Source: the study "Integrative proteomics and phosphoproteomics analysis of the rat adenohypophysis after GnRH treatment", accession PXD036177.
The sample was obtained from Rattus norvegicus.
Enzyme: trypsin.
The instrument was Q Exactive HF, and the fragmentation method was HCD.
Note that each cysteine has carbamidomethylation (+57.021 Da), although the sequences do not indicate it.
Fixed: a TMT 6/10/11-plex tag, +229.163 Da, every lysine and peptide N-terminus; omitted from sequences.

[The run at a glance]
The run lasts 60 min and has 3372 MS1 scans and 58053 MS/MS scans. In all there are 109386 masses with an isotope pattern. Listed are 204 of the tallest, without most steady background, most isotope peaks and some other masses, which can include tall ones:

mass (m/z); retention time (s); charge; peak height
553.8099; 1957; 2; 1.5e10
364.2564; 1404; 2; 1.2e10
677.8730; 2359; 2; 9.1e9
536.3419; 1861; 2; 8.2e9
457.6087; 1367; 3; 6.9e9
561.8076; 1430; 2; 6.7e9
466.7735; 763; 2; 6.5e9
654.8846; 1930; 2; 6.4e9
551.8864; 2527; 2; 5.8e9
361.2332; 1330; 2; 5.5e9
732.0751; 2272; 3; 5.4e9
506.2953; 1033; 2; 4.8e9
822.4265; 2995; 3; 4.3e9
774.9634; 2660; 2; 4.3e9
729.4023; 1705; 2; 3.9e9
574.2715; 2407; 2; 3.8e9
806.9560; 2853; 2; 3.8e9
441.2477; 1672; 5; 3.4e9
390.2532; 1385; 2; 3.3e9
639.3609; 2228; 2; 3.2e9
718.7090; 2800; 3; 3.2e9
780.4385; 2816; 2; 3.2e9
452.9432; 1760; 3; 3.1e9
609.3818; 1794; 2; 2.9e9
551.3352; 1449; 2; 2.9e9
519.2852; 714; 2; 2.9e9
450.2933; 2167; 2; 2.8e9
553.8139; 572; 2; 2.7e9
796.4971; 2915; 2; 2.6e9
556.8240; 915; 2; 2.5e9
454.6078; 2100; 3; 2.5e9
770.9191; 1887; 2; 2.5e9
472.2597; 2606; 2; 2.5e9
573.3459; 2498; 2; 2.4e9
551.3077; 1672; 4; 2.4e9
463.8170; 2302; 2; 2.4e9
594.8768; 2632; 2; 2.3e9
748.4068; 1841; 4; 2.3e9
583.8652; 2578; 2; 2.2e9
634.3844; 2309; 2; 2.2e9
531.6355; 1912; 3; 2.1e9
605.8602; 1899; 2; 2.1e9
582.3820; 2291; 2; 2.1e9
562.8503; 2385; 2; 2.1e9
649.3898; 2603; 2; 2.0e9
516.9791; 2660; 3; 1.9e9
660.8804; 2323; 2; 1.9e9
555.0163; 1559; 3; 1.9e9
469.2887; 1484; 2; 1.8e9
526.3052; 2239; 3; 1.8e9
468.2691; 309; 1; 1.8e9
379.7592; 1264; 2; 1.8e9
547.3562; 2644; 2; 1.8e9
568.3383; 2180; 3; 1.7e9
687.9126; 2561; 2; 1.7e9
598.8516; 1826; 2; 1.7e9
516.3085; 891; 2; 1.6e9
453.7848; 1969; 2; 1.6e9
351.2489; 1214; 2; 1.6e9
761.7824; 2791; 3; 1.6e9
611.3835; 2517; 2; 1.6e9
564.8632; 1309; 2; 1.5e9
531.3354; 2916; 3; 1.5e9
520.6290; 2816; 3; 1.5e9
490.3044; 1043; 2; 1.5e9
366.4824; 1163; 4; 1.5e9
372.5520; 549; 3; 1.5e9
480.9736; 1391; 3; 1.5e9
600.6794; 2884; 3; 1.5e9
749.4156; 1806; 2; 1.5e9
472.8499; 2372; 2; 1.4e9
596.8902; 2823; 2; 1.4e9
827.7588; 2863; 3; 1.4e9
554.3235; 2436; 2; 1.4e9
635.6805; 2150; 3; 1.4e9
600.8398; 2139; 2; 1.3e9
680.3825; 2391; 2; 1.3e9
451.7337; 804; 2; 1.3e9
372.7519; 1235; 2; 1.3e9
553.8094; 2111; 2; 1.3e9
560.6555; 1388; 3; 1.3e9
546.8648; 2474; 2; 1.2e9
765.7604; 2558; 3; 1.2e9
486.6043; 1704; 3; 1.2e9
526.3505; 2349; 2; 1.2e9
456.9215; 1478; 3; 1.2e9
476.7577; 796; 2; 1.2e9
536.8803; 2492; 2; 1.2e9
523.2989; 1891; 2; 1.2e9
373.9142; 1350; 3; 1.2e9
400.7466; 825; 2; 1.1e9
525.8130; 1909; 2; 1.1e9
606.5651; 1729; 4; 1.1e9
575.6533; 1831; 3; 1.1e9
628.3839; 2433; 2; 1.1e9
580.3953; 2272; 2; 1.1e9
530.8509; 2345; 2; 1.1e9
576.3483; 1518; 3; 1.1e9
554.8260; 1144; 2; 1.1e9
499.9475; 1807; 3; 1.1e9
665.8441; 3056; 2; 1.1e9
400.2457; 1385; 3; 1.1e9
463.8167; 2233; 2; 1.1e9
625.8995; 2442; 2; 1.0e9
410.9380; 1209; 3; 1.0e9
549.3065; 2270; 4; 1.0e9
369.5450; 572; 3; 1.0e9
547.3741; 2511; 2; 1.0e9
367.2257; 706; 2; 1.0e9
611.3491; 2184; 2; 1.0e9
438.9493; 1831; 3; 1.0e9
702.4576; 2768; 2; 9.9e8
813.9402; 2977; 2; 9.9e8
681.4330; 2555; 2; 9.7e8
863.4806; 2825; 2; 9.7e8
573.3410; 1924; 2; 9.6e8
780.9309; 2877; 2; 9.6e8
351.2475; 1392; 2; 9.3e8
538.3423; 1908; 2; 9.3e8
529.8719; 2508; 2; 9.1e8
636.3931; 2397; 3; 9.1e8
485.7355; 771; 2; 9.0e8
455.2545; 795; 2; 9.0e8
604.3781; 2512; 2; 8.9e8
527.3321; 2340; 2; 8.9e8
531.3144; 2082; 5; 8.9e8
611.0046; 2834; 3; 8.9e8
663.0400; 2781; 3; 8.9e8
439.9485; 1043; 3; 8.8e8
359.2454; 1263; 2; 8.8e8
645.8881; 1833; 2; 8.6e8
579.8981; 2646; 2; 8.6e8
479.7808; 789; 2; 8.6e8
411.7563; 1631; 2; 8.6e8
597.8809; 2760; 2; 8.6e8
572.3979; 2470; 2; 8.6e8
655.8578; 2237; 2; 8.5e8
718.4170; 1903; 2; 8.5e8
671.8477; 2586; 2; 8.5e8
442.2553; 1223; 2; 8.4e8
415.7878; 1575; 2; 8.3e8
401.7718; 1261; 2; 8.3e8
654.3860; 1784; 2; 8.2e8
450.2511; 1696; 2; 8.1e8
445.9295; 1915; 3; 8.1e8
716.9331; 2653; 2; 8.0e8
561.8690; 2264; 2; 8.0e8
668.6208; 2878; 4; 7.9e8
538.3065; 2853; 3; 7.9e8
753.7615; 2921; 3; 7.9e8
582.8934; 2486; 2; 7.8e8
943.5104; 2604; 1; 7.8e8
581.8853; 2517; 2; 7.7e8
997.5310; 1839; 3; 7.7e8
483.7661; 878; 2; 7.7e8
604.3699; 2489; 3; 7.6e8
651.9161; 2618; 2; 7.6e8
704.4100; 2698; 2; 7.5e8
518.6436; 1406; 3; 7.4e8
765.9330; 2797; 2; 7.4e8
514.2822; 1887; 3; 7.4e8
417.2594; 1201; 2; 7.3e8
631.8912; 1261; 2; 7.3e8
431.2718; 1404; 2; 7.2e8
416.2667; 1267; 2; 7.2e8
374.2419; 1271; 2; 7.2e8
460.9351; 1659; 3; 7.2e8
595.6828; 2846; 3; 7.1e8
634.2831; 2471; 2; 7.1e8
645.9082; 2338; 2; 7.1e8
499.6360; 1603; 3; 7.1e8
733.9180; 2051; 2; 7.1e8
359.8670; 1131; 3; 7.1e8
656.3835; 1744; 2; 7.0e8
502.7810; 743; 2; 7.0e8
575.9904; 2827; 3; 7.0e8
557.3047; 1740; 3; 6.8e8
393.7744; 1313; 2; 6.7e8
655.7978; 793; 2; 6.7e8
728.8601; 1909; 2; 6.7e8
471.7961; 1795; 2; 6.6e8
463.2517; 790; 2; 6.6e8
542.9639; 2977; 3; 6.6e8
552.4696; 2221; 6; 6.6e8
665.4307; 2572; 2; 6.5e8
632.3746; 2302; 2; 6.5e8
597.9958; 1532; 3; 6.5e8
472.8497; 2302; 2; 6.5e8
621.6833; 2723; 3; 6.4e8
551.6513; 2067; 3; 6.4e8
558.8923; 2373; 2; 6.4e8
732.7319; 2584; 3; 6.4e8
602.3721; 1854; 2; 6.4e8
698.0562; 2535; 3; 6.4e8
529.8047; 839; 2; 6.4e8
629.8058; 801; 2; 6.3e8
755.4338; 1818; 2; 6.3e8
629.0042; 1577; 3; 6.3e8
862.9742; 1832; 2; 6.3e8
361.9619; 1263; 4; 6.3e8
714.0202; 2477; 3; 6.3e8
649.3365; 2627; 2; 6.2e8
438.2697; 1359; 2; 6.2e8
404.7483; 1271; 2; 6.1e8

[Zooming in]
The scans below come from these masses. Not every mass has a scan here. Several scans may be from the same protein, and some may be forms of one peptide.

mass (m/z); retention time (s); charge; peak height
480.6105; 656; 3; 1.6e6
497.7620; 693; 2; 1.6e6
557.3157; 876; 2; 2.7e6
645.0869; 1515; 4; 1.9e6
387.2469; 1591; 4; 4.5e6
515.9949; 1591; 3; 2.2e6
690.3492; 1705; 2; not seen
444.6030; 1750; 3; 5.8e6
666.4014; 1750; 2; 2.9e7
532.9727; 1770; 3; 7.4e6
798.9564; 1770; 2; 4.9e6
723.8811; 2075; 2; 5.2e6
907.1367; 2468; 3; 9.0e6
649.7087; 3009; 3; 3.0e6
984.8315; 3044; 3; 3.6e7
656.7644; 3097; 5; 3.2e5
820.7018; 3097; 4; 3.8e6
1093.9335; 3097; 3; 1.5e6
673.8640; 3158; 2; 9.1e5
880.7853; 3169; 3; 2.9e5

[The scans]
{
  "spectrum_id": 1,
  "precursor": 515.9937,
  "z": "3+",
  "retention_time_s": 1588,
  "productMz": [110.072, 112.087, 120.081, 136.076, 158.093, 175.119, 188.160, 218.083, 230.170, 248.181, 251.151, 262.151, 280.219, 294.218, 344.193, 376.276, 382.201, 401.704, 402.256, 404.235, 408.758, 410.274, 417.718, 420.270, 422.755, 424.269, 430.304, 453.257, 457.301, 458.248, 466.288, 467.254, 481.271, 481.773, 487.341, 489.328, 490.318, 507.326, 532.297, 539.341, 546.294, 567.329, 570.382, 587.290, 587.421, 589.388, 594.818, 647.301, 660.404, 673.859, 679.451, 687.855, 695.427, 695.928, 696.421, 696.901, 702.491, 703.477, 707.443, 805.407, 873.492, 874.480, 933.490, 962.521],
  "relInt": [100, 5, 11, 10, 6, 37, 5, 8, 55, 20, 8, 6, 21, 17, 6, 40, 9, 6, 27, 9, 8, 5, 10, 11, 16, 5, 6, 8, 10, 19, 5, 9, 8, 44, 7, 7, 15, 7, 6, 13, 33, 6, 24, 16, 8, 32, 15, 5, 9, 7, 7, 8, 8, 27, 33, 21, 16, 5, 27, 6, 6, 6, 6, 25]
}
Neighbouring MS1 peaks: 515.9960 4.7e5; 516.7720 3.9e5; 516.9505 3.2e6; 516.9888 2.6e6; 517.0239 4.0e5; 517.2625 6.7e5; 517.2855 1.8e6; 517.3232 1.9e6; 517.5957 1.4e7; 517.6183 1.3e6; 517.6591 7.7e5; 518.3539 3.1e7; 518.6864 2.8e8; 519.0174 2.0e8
Ranking:
* GAVLHHLVNK - 0.99
Source protein: Chromosome alignment-maintaining phosphoprotein 1 (Champ1, A6IWF8)
Labelled peaks: 110.072: Imm-H, 230.170: cleaved tag, 376.276: y1, 420.270: y5^2, 422.755: b6^2, 457.301: b3, 490.318: y2, 570.382: b4, 589.388: y3, 679.451: a5, 707.443: b5

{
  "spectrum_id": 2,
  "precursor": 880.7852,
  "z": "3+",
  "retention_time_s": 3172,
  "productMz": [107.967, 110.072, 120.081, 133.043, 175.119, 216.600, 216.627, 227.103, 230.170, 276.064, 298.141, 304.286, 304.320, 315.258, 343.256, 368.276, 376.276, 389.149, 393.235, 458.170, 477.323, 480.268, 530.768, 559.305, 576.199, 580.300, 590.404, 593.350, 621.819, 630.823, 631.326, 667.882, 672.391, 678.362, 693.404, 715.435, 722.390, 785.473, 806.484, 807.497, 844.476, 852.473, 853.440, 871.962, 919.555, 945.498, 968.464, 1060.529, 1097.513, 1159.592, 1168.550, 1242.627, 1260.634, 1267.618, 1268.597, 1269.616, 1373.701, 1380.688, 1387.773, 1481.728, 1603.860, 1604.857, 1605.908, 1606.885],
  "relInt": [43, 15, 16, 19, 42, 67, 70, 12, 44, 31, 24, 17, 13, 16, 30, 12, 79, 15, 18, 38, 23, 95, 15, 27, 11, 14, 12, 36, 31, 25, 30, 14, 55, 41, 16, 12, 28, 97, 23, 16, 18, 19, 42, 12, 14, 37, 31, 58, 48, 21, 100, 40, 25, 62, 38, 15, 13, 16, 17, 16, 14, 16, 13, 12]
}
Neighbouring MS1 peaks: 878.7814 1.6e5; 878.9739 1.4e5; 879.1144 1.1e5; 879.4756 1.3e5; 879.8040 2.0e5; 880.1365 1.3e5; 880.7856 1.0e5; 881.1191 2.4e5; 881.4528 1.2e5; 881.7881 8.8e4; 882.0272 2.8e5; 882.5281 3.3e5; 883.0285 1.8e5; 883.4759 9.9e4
Ranking:
* SQNLLCDVTIVAEDMEIPAHR - 0.99
Source protein: Kelch-like protein 2 (Klhl2, F1LZF0)
Labelled peaks: 110.072: Imm-H, 133.043: Imm-C(cam), 175.119: y1, 230.170: cleaved tag, 276.064: int(CD), 389.149: int(LCD), 480.268: y4, 559.305: b3, 593.350: y5, 672.391: b4, 722.390: y6, 785.473: b5, 853.440: y7, 945.498: b6, 968.464: y8, 1060.529: b7, 1097.513: y9, 1159.592: b8, 1168.550: y10, 1242.627: b9-H2O, 1260.634: b9, 1267.618: y11, 1380.688: y12, 1481.728: y13

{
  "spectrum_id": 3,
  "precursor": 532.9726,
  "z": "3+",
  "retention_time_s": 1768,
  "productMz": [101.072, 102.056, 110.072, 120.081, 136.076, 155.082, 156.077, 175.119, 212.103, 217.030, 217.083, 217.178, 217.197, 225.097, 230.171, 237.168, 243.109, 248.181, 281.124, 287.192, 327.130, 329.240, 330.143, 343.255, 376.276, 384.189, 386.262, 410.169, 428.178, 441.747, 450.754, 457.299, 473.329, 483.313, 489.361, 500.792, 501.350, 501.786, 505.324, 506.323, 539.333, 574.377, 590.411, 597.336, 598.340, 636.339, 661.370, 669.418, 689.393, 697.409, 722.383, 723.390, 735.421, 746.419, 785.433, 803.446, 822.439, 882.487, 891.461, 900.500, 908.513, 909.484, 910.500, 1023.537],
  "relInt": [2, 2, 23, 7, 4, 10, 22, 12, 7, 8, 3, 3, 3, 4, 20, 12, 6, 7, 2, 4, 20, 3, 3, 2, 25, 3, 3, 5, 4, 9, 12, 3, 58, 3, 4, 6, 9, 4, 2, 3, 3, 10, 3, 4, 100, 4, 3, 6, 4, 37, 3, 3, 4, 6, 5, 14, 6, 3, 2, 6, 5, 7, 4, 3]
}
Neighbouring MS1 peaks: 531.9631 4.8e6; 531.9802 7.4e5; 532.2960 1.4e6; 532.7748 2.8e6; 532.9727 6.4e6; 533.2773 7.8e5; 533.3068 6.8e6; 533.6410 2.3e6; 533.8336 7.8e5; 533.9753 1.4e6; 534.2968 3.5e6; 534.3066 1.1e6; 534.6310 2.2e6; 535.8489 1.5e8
Ranking:
* GPVDVPGGDTPK - 0.99
Source protein: Solute carrier family 38 member 10 (Slc38a10, E9PT23)
Labelled peaks: 155.082: int(PG), 212.103: int(PGG), 217.083: int(DT), 230.171: cleaved tag, 237.168: y2^2, 287.192: b1, 327.130: int(PGGD), 376.276: y1, 428.178: int(PGGDT), 441.747: y7-H2O^2, 450.754: y7^2, 473.329: y2, 483.313: b3, 574.377: y3, 598.340: b4, 669.418: a5, 697.409: b5, 746.419: y5, 785.433: y6-H2O, 803.446: y6, 882.487: y7-H2O, 900.500: y7, 908.513: b8, 1023.537: b9

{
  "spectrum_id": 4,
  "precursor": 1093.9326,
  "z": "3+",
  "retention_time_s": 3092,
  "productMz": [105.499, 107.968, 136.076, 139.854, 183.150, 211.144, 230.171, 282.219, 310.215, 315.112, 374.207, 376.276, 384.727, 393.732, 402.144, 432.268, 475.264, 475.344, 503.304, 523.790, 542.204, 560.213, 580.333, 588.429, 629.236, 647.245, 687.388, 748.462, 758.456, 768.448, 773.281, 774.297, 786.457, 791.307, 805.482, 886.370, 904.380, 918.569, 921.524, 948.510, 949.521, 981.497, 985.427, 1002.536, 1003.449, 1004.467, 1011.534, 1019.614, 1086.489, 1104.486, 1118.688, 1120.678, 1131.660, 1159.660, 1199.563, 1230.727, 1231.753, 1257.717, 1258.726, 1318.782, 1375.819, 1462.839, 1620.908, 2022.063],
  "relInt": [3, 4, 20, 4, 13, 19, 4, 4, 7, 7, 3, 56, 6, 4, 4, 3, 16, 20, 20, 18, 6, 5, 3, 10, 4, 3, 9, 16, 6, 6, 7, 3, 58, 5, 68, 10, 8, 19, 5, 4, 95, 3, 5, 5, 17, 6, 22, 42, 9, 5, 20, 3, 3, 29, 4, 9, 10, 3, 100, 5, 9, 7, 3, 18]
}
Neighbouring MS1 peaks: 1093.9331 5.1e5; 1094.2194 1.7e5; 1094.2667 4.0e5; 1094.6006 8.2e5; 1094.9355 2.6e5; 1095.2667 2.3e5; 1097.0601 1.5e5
Ranking:
* TTAPSVYPLVPGCSGTSGSLVTLGCLVK - 0.99
Source protein: Ig gamma-2C chain C region (P20762)
Labelled peaks: 136.076: Imm-Y, 183.150: int(PL-CO), 211.144: int(PL), 230.171: cleaved tag, 310.215: int(PLV), 315.112: int(PGC), 374.207: int(YPL), 376.276: y1, 402.144: int(PGCS), 432.268: b2, 475.344: y2, 503.304: b3, 560.213: int(PGCSGT), 588.429: y3, 687.388: b5, 748.462: y4, 768.448: b6-H2O, 786.457: b6, 805.482: y5, 918.569: y6, 921.524: a7, 949.521: b7, 1002.536: y18-H2O^2, 1011.534: y18^2, 1019.614: y7, 1118.688: y8, 1131.660: a9, 1159.660: b9, 1230.727: a10, 1258.726: b10, 1375.819: y11, 1620.908: y14, 2022.063: y18

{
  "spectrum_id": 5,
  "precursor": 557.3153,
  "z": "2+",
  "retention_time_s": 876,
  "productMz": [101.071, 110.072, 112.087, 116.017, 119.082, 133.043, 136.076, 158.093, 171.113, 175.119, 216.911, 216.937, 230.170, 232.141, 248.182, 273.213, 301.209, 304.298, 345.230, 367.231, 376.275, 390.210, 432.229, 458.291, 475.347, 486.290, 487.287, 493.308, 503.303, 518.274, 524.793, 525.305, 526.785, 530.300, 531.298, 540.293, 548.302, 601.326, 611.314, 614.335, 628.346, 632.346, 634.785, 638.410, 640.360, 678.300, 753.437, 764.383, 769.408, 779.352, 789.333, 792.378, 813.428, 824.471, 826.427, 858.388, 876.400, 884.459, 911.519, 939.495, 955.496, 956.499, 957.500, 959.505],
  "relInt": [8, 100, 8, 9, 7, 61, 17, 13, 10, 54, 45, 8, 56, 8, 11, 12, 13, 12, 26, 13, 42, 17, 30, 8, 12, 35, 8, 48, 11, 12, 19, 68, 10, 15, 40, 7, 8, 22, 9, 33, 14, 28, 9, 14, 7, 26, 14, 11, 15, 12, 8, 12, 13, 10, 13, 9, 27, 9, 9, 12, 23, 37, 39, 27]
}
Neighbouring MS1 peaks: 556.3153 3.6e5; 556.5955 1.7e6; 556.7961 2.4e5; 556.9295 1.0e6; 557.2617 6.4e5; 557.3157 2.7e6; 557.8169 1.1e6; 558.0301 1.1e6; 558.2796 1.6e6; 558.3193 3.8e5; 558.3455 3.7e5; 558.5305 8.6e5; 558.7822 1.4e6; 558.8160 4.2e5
Ranking:
* AGQPGEGLR - 0.99
Source protein: Tyrosine-protein kinase (Q2PYT3)
Labelled peaks: 101.071: Imm-Q, 112.087: Imm-R-NH3, 158.093: y1-NH3, 175.119: y1, 230.170: cleaved tag, 273.213: a1, 301.209: b1, 345.230: y3, 458.291: a3, 486.290: b3, 531.298: y5, 548.302: p-H2O^2, 611.314: y6-NH3, 628.346: y6, 640.360: b5, 769.408: b6, 813.428: y8, 826.427: b7

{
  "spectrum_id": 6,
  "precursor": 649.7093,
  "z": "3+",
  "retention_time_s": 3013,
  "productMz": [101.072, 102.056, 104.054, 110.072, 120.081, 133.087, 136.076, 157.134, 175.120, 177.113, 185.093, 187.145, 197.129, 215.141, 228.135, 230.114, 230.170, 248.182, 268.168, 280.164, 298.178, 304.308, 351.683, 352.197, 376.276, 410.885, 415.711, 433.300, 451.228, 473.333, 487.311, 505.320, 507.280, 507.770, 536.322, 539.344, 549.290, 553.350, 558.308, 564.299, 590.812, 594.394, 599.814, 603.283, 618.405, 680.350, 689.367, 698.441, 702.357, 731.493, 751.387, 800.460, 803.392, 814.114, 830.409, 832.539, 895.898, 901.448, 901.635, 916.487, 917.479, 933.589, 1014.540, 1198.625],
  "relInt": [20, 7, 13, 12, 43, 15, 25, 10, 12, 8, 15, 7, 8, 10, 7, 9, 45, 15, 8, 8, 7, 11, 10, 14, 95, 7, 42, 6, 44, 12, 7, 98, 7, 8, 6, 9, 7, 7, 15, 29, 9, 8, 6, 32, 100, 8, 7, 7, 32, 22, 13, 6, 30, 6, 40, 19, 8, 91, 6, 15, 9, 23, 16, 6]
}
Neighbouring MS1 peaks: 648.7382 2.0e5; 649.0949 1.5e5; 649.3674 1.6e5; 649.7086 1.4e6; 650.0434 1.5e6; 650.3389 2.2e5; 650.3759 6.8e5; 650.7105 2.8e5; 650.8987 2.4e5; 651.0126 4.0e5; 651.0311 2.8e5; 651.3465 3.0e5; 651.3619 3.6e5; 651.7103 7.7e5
Ranking:
* EDEVQAITTLIEK - 0.99
Source protein: Coiled-coil domain-containing protein 43 (Ccdc43, Q5BK07)
Labelled peaks: 101.072: Imm-Q, 102.056: Imm-E, 187.145: int(IT-CO), 197.129: int(IT-H2O), 215.141: int(IT), 228.135: int(VQ), 230.170: cleaved tag, 376.276: y1, 487.311: y2-H2O, 505.320: y2, 603.283: b3, 618.405: y3, 702.357: b4, 731.493: y4, 830.409: b5, 832.539: y5, 901.448: b6, 933.589: y6, 1014.540: b7, 1198.625: b9-H2O

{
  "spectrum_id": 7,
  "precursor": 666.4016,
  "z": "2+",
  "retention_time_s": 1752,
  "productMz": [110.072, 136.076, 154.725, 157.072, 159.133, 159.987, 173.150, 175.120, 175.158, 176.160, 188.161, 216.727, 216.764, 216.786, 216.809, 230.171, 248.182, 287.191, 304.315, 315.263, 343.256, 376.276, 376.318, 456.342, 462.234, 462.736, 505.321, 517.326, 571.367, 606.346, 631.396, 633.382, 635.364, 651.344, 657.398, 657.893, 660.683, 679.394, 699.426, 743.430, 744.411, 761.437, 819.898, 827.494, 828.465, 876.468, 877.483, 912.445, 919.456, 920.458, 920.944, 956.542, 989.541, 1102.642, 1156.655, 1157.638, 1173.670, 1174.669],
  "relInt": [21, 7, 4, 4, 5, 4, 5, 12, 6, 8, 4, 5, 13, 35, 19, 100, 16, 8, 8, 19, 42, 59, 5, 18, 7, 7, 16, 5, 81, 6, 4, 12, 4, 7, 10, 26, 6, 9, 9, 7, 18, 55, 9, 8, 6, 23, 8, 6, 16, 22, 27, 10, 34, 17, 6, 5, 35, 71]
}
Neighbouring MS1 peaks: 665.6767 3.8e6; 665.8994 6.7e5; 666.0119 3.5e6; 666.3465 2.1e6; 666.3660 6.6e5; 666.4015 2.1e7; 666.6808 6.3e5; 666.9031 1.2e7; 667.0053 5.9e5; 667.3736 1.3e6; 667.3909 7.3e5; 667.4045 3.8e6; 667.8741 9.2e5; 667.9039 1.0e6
Ranking:
* LLDQQEK - 0.99
Source protein: Solute carrier family 38 member 10 (Slc38a10, E9PT23)
Labelled peaks: 230.171: cleaved tag, 315.263: a1, 343.256: b1, 376.276: y1, 456.342: b2, 505.321: y2, 571.367: b3, 633.382: y3, 657.398: p-H2O^2, 657.893: p-NH3^2, 699.426: b4, 743.430: y4-H2O, 744.411: y4-NH3, 761.437: y4, 827.494: b5, 876.468: y5, 956.542: b6, 989.541: y6

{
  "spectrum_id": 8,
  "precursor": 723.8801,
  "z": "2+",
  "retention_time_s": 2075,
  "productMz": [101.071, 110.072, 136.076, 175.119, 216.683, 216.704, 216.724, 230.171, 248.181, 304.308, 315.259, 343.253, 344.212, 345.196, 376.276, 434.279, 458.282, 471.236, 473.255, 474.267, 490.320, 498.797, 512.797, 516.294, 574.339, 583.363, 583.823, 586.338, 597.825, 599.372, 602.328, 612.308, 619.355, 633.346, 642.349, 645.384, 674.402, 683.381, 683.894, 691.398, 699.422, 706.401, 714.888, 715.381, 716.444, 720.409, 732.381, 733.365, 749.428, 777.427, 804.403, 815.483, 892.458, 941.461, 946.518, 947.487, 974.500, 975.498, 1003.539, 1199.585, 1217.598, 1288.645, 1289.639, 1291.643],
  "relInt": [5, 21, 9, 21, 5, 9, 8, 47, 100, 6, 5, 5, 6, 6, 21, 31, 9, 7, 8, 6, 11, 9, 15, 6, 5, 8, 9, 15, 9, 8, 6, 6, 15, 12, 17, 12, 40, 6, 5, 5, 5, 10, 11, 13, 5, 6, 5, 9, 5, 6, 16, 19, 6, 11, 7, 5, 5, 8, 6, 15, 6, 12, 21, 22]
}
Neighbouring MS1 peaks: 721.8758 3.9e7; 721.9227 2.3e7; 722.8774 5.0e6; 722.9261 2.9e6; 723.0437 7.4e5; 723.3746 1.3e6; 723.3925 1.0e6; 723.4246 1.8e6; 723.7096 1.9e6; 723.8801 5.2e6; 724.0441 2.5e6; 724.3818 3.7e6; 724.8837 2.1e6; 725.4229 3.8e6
Ranking:
* GADLGARDTEGR - 0.50
Source protein: Arf-GAP with coiled-coil, ANK repeat and PH domain-containing protein (Acap1, D4ABD3), if the peptide is right
Labelled peaks: 175.119: y1, 230.171: cleaved tag, 473.255: b3, 586.338: b4, 733.365: y6, 804.403: y7, 974.500: y9

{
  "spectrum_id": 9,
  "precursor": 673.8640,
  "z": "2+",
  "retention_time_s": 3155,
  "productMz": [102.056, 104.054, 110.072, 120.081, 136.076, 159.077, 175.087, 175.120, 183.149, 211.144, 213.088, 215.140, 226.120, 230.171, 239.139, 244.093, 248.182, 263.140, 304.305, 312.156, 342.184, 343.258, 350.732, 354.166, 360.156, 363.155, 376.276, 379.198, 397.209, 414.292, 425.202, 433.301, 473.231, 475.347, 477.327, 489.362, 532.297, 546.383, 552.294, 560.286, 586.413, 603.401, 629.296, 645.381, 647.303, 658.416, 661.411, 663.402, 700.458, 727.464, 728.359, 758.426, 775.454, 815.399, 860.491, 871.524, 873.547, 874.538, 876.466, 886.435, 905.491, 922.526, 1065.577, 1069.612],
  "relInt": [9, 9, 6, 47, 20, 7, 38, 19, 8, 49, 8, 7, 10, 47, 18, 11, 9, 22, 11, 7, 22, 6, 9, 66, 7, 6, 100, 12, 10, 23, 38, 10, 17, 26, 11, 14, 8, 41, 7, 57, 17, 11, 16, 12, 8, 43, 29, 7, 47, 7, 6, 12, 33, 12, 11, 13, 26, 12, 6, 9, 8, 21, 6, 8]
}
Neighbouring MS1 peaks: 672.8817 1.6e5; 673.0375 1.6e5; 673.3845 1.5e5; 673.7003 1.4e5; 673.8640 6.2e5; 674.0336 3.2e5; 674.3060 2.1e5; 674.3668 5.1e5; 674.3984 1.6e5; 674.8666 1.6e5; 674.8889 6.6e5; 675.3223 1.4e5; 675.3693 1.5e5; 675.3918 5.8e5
Ranking: unknown

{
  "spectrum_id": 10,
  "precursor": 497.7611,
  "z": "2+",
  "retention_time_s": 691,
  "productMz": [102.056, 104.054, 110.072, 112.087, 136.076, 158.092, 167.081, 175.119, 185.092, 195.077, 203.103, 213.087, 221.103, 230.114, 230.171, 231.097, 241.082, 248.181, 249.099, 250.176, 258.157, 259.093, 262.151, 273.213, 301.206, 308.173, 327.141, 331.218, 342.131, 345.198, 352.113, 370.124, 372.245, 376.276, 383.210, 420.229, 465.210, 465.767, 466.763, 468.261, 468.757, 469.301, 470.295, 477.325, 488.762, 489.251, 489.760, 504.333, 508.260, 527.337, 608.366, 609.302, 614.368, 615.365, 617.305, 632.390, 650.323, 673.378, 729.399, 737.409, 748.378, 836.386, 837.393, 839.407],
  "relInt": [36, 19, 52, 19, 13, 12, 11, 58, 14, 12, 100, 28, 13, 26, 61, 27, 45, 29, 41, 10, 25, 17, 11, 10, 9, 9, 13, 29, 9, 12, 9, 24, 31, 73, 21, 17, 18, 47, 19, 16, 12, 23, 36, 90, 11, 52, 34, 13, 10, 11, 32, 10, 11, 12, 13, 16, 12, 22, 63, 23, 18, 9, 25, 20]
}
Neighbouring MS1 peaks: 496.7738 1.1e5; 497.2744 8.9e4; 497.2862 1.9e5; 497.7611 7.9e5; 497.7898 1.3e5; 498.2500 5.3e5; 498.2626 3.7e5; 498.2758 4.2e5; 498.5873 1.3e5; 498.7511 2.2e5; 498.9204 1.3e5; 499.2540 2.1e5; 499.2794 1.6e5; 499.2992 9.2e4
Ranking: unknown

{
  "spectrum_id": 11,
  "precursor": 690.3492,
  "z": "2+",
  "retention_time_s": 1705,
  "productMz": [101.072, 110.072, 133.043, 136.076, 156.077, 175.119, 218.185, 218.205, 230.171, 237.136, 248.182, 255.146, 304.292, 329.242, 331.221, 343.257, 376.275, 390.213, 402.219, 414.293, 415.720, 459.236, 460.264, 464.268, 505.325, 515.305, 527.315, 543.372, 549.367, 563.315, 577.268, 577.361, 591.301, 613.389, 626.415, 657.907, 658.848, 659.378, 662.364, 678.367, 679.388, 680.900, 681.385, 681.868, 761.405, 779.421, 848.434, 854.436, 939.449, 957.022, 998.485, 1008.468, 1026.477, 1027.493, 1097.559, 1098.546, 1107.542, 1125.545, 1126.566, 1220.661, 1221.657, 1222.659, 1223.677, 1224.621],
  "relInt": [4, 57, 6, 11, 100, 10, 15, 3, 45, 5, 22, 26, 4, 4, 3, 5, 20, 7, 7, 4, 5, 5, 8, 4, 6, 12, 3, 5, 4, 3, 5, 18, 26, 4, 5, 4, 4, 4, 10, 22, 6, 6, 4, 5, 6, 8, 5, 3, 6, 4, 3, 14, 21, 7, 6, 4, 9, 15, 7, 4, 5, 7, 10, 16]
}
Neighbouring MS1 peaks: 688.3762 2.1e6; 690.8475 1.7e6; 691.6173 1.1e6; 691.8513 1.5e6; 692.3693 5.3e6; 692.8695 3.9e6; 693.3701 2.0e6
Ranking:
* GDIYTCSVVH - 0.99
Source protein: Ig gamma-2C chain C region (P20762)
Labelled peaks: 110.072: Imm-H, 133.043: Imm-C(cam), 136.076: Imm-Y, 156.077: y1, 230.171: cleaved tag, 237.136: y2-H2O, 255.146: y2, 402.219: b2, 515.305: b3, 678.367: b4, 761.405: b5-H2O, 779.421: b5, 939.449: b6, 998.485: a7, 1008.468: b7-H2O, 1026.477: b7, 1097.559: a8, 1107.542: b8-H2O, 1125.545: b8, 1224.621: b9

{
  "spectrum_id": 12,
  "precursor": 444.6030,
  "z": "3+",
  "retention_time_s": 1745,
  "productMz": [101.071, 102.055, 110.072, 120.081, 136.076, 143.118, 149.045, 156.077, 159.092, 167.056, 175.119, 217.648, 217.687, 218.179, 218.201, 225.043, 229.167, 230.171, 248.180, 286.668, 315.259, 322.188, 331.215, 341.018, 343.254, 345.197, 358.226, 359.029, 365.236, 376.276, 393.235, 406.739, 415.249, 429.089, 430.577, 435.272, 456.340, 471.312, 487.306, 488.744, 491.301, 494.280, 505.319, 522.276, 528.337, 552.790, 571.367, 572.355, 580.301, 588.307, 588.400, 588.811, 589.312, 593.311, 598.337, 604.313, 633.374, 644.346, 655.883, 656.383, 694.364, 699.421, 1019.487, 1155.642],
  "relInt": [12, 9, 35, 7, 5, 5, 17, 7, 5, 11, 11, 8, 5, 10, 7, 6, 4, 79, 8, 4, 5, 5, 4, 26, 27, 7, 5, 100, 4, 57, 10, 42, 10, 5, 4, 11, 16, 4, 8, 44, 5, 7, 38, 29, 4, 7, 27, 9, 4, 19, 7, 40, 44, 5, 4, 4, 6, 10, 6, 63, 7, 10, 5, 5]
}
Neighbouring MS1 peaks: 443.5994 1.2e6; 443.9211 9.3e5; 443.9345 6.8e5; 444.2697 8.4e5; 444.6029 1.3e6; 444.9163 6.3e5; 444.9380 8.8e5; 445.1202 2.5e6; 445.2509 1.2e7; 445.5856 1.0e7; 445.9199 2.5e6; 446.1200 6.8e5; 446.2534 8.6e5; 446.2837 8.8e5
Same neutral mass as scan 7, at another charge and at about the same time. Shared peaks include scan 7's b1, b2, b3, b4, y1, y2 and y3.
Ranking:
* LLDQQEK - 0.99
Source protein: Solute carrier family 38 member 10 (Slc38a10, E9PT23)
Labelled peaks: 101.071: Imm-Q, 102.055: Imm-E, 230.171: cleaved tag, 315.259: a1, 343.254: b1, 376.276: y1, 456.340: b2, 487.306: y2-H2O, 505.319: y2, 571.367: b3, 633.374: y3, 699.421: b4

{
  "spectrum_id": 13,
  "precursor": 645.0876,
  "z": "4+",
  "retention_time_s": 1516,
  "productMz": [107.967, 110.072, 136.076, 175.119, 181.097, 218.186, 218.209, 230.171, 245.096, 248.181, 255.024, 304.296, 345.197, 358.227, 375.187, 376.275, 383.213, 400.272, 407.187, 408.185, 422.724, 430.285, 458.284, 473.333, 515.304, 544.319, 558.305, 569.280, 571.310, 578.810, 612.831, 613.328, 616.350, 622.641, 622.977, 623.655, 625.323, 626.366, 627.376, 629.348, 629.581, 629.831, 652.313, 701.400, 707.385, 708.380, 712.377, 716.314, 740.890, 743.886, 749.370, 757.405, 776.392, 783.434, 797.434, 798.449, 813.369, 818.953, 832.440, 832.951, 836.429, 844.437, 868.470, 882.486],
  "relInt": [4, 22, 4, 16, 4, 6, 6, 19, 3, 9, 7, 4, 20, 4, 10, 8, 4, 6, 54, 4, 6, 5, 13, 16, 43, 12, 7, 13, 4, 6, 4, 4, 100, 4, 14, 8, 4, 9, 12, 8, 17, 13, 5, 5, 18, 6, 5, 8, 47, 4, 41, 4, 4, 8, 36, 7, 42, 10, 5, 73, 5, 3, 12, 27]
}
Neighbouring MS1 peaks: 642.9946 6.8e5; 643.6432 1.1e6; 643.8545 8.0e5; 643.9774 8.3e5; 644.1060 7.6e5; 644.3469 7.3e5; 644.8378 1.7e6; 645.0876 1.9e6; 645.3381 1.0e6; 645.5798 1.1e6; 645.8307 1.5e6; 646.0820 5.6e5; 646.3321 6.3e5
Ranking:
* QEAAQLDRPGQGIAVPM(+15.99)GEAHR with an M+1 precursor - 0.95
Source protein: Solute carrier family 38 member 10 (Slc38a10, E9PT23)
Labelled peaks: 110.072: Imm-H, 175.119: y1, 230.171: cleaved tag, 245.096: int(PM(+15.99)), 358.227: b1, 375.187: y7-CH4SO^2, 383.213: y3, 407.187: y7^2, 558.305: b3, 569.280: y5, 571.310: b8^2, 629.348: b4, 652.313: y6-CH4SO, 712.377: b11^2, 716.314: y6, 740.890: b12^2, 749.370: y7-CH4SO, 757.405: b5, 797.434: b13^2, 813.369: y7, 832.951: b14^2, 882.486: b15^2

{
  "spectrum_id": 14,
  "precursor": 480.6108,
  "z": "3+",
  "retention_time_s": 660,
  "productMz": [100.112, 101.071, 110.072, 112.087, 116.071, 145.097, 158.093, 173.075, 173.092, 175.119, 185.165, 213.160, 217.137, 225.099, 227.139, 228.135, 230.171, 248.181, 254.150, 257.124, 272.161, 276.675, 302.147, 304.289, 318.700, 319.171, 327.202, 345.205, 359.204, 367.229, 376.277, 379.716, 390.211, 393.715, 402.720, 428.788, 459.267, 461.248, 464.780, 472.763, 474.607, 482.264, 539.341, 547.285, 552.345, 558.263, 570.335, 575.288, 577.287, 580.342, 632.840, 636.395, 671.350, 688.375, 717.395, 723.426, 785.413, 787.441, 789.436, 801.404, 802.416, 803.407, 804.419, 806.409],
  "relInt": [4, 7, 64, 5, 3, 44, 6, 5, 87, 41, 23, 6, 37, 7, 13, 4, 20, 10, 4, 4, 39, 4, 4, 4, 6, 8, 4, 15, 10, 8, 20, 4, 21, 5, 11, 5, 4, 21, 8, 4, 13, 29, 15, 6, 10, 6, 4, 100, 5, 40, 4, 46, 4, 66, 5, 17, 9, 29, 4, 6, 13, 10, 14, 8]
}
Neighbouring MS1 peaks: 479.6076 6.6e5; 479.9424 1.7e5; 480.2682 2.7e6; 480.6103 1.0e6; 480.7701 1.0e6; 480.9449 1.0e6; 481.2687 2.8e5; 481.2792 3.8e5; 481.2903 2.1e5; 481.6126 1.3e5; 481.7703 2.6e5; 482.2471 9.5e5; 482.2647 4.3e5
Ranking:
* HNVHSPYK - 0.99
Source protein: Chromosome alignment-maintaining phosphoprotein 1 (Champ1, A6IWF8)
Labelled peaks: 110.072: Imm-H, 230.171: cleaved tag, 318.700: y3^2, 359.204: b4^2, 367.229: b1, 376.277: y1, 393.715: b5-H2O^2, 402.720: b5^2, 474.607: p-H2O^3, 539.341: y2, 552.345: a3, 580.342: b3, 636.395: y3, 717.395: b4, 723.426: y4

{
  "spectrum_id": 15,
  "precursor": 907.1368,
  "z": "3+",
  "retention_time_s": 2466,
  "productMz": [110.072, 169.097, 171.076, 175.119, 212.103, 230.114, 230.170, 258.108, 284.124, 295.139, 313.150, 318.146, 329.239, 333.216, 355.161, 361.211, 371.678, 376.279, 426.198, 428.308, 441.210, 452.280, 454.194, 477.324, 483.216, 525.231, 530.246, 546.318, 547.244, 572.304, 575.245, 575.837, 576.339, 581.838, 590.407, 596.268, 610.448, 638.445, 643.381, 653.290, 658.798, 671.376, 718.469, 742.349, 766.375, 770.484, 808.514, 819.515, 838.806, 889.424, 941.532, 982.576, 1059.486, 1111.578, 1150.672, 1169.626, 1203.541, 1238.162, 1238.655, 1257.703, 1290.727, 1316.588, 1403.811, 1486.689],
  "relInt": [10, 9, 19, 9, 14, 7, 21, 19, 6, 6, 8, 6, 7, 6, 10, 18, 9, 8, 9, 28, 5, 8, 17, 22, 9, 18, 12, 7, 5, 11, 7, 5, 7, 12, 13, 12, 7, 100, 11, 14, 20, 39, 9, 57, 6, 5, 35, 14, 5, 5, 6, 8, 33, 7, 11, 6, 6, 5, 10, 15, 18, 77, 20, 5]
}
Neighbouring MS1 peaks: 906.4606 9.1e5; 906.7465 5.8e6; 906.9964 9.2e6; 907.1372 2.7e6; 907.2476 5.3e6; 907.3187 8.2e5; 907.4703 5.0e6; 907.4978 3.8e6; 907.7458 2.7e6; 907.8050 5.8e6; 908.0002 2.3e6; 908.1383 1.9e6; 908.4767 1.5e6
Ranking:
* VVPLP(+15.99)GP(+15.99)P(+15.99)GAAGLP(+15.99)GSP(+15.99)GFP(+15.99)GPQGDR - 0.35
Source protein: Collagen type IV alpha 1 chain (Col4a1, F1MA59), if the peptide is right
Labelled peaks: 171.076: int(P(+15.99)G), 175.119: y1, 230.170: cleaved tag, 258.108: int(P(+15.99)GS), 284.124: int(P(+15.99)GP(+15.99)), 313.150: int(P(+15.99)GAA), 318.146: int(P(+15.99)GF), 329.239: b1, 355.161: int(P(+15.99)P(+15.99)GA), 371.678: y7^2, 426.198: int(P(+15.99)P(+15.99)GAA), 428.308: b2, 454.194: int(P(+15.99)GP(+15.99)P(+15.99)G), 483.216: int(P(+15.99)P(+15.99)GAAG), 525.231: int(P(+15.99)GP(+15.99)P(+15.99)GA), 530.246: y10^2, 575.245: int(P(+15.99)GSP(+15.99)GF), 610.448: a4, 638.445: b4, 658.798: y13^2, 742.349: y7, 808.514: b6, 889.424: y8, 1059.486: y10, 1203.541: y12, 1290.727: b12, 1316.588: y13, 1403.811: b13, 1486.689: y15

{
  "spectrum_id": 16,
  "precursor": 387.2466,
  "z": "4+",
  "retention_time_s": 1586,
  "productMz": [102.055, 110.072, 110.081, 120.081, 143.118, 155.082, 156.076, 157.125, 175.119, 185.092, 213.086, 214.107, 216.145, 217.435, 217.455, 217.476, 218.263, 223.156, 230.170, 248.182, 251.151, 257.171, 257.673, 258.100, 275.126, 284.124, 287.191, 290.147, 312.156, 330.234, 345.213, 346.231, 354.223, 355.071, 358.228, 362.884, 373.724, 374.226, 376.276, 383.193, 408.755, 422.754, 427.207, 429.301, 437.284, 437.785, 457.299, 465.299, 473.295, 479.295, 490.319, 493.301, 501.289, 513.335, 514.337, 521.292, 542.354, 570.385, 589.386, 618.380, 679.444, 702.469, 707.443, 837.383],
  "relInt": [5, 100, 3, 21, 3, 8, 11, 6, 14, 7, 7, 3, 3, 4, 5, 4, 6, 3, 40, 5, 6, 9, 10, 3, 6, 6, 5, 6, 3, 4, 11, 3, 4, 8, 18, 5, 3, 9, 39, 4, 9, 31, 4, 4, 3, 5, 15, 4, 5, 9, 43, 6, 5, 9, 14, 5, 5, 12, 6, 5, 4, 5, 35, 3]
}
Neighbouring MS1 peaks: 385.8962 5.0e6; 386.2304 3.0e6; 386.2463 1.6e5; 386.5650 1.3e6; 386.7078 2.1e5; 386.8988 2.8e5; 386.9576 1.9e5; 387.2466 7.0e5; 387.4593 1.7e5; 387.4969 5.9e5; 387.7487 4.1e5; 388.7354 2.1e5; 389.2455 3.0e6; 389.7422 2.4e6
Same neutral mass as scan 1, in a different charge state and at about the same time. Shared peaks include that scan's b3, b4, b5, b6^2, y1, y2 and y3.
Ranking:
* GAVLHHLVNK - 0.99
Source protein: Chromosome alignment-maintaining phosphoprotein 1 (Champ1, A6IWF8)
Labelled peaks: 110.072: Imm-H, 223.156: int(LH-CO), 230.170: cleaved tag, 251.151: int(LH), 275.126: int(HH), 287.191: b1, 330.234: a2, 345.213: b5-H2O^2, 354.223: b5^2, 358.228: b2, 376.276: y1, 422.754: b6^2, 429.301: a3, 457.299: b3, 473.295: y2-NH3, 479.295: b7^2, 490.319: y2, 570.385: b4, 589.386: y3, 679.444: a5, 702.469: y4, 707.443: b5

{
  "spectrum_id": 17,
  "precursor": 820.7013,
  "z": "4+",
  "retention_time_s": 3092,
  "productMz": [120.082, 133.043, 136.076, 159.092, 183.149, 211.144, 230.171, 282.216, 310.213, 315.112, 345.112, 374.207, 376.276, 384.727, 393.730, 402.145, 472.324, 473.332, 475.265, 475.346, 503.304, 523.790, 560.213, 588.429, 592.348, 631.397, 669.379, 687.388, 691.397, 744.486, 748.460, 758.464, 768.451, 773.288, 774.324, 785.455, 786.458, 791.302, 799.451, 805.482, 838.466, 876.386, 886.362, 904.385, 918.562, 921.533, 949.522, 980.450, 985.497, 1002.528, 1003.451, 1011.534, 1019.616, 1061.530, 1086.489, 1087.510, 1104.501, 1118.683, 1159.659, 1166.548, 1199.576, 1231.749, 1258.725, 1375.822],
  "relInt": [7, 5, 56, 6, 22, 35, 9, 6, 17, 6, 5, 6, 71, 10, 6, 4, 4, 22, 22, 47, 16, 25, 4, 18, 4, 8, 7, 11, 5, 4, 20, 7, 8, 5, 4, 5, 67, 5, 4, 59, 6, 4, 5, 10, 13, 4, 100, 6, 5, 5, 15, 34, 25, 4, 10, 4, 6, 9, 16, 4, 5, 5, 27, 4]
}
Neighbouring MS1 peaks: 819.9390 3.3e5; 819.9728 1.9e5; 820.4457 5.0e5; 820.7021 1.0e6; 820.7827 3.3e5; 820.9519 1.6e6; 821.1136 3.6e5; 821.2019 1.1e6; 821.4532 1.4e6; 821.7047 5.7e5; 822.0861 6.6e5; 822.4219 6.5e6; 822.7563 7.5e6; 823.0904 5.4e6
The same neutral mass as scan 4, at another charge and at about the same time. Recurring here: that scan's y3, y4, y5, y6, y7, y8, y11 and y18^2.
Ranking:
* TTAPSVYPLVPGCSGTSGSLVTLGCLVK - 0.90
* TTAPSVYPLVPVCGGTTGSSVTLGCLVK - 0.05
The fragments do not clearly separate these candidates.
Source protein: Ig gamma-2C chain C region (P20762)
Labelled peaks (best match): 133.043: Imm-C(cam), 136.076: Imm-Y, 183.149: int(PL-CO), 211.144: int(PL), 230.171: cleaved tag, 310.213: int(PLV), 315.112: int(PGC), 374.207: int(YPL), 376.276: y1, 402.145: int(PGCS), 475.346: y2, 503.304: b3, 560.213: int(PGCSGT), 588.429: y3, 669.379: b5-H2O, 687.388: b5, 748.460: y4, 758.464: a6, 768.451: b6-H2O, 786.458: b6, 805.482: y5, 918.562: y6, 949.522: b7, 1002.528: y18-H2O^2, 1011.534: y18^2, 1019.616: y7, 1118.683: y8, 1159.659: b9, 1258.725: b10, 1375.822: y11

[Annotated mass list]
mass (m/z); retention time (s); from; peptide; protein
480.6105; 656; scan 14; HNVHSPYK; Champ1
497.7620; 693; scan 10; unlabelled; -
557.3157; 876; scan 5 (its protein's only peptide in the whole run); AGQPGEGLR; Tyrosine-protein kinase (Q2PYT3) (rests on one peptide)
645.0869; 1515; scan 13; QEAAQLDRPGQGIAVPM(+15.99)GEAHR with an M+1 precursor; Slc38a10
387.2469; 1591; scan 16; GAVLHHLVNK; Champ1
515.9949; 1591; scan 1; GAVLHHLVNK; Champ1
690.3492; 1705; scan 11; GDIYTCSVVH; Ig gamma-2C chain C region (P20762)
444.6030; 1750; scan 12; LLDQQEK; Slc38a10
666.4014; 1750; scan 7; LLDQQEK; Slc38a10
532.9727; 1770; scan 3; GPVDVPGGDTPK; Slc38a10
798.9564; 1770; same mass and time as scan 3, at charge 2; GPVDVPGGDTPK; Slc38a10
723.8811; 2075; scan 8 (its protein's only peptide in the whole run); GADLGARDTEGR (only a guess); Acap1, if the peptide is right (rests on one peptide)
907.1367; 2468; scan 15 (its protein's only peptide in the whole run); VVPLP(+15.99)GP(+15.99)P(+15.99)GAAGLP(+15.99)GSP(+15.99)GFP(+15.99)GPQGDR (only a guess); Col4a1, if the peptide is right (rests on one peptide)
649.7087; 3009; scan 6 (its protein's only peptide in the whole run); EDEVQAITTLIEK; Ccdc43 (rests on one peptide)
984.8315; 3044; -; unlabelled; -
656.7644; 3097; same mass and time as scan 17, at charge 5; TTAPSVYPLVPGCSGTSGSLVTLGCLVK; Ig gamma-2C chain C region (P20762)
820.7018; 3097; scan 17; TTAPSVYPLVPGCSGTSGSLVTLGCLVK; Ig gamma-2C chain C region (P20762)
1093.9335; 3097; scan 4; TTAPSVYPLVPGCSGTSGSLVTLGCLVK; Ig gamma-2C chain C region (P20762)
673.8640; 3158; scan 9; unlabelled; -
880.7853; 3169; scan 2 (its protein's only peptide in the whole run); SQNLLCDVTIVAEDMEIPAHR; Klhl2 (rests on one peptide)

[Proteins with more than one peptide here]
- Scans 1, 14 and 16: 2 peptides of Chromosome alignment-maintaining phosphoprotein 1 (Champ1, A6IWF8). These scans cover residues 711-728 of its 801 residues.
- Scans 3, 7, 12 and 13: 3 peptides of Solute carrier family 38 member 10 (Slc38a10, E9PT23). These scans cover residues 461-472, 475-496 and 703-709 of its 1099 residues.
- Scans 4, 11 and 17: 2 peptides of Ig gamma-2C chain C region (P20762). These scans cover residues 3-30 and 302-311 of its 329 residues.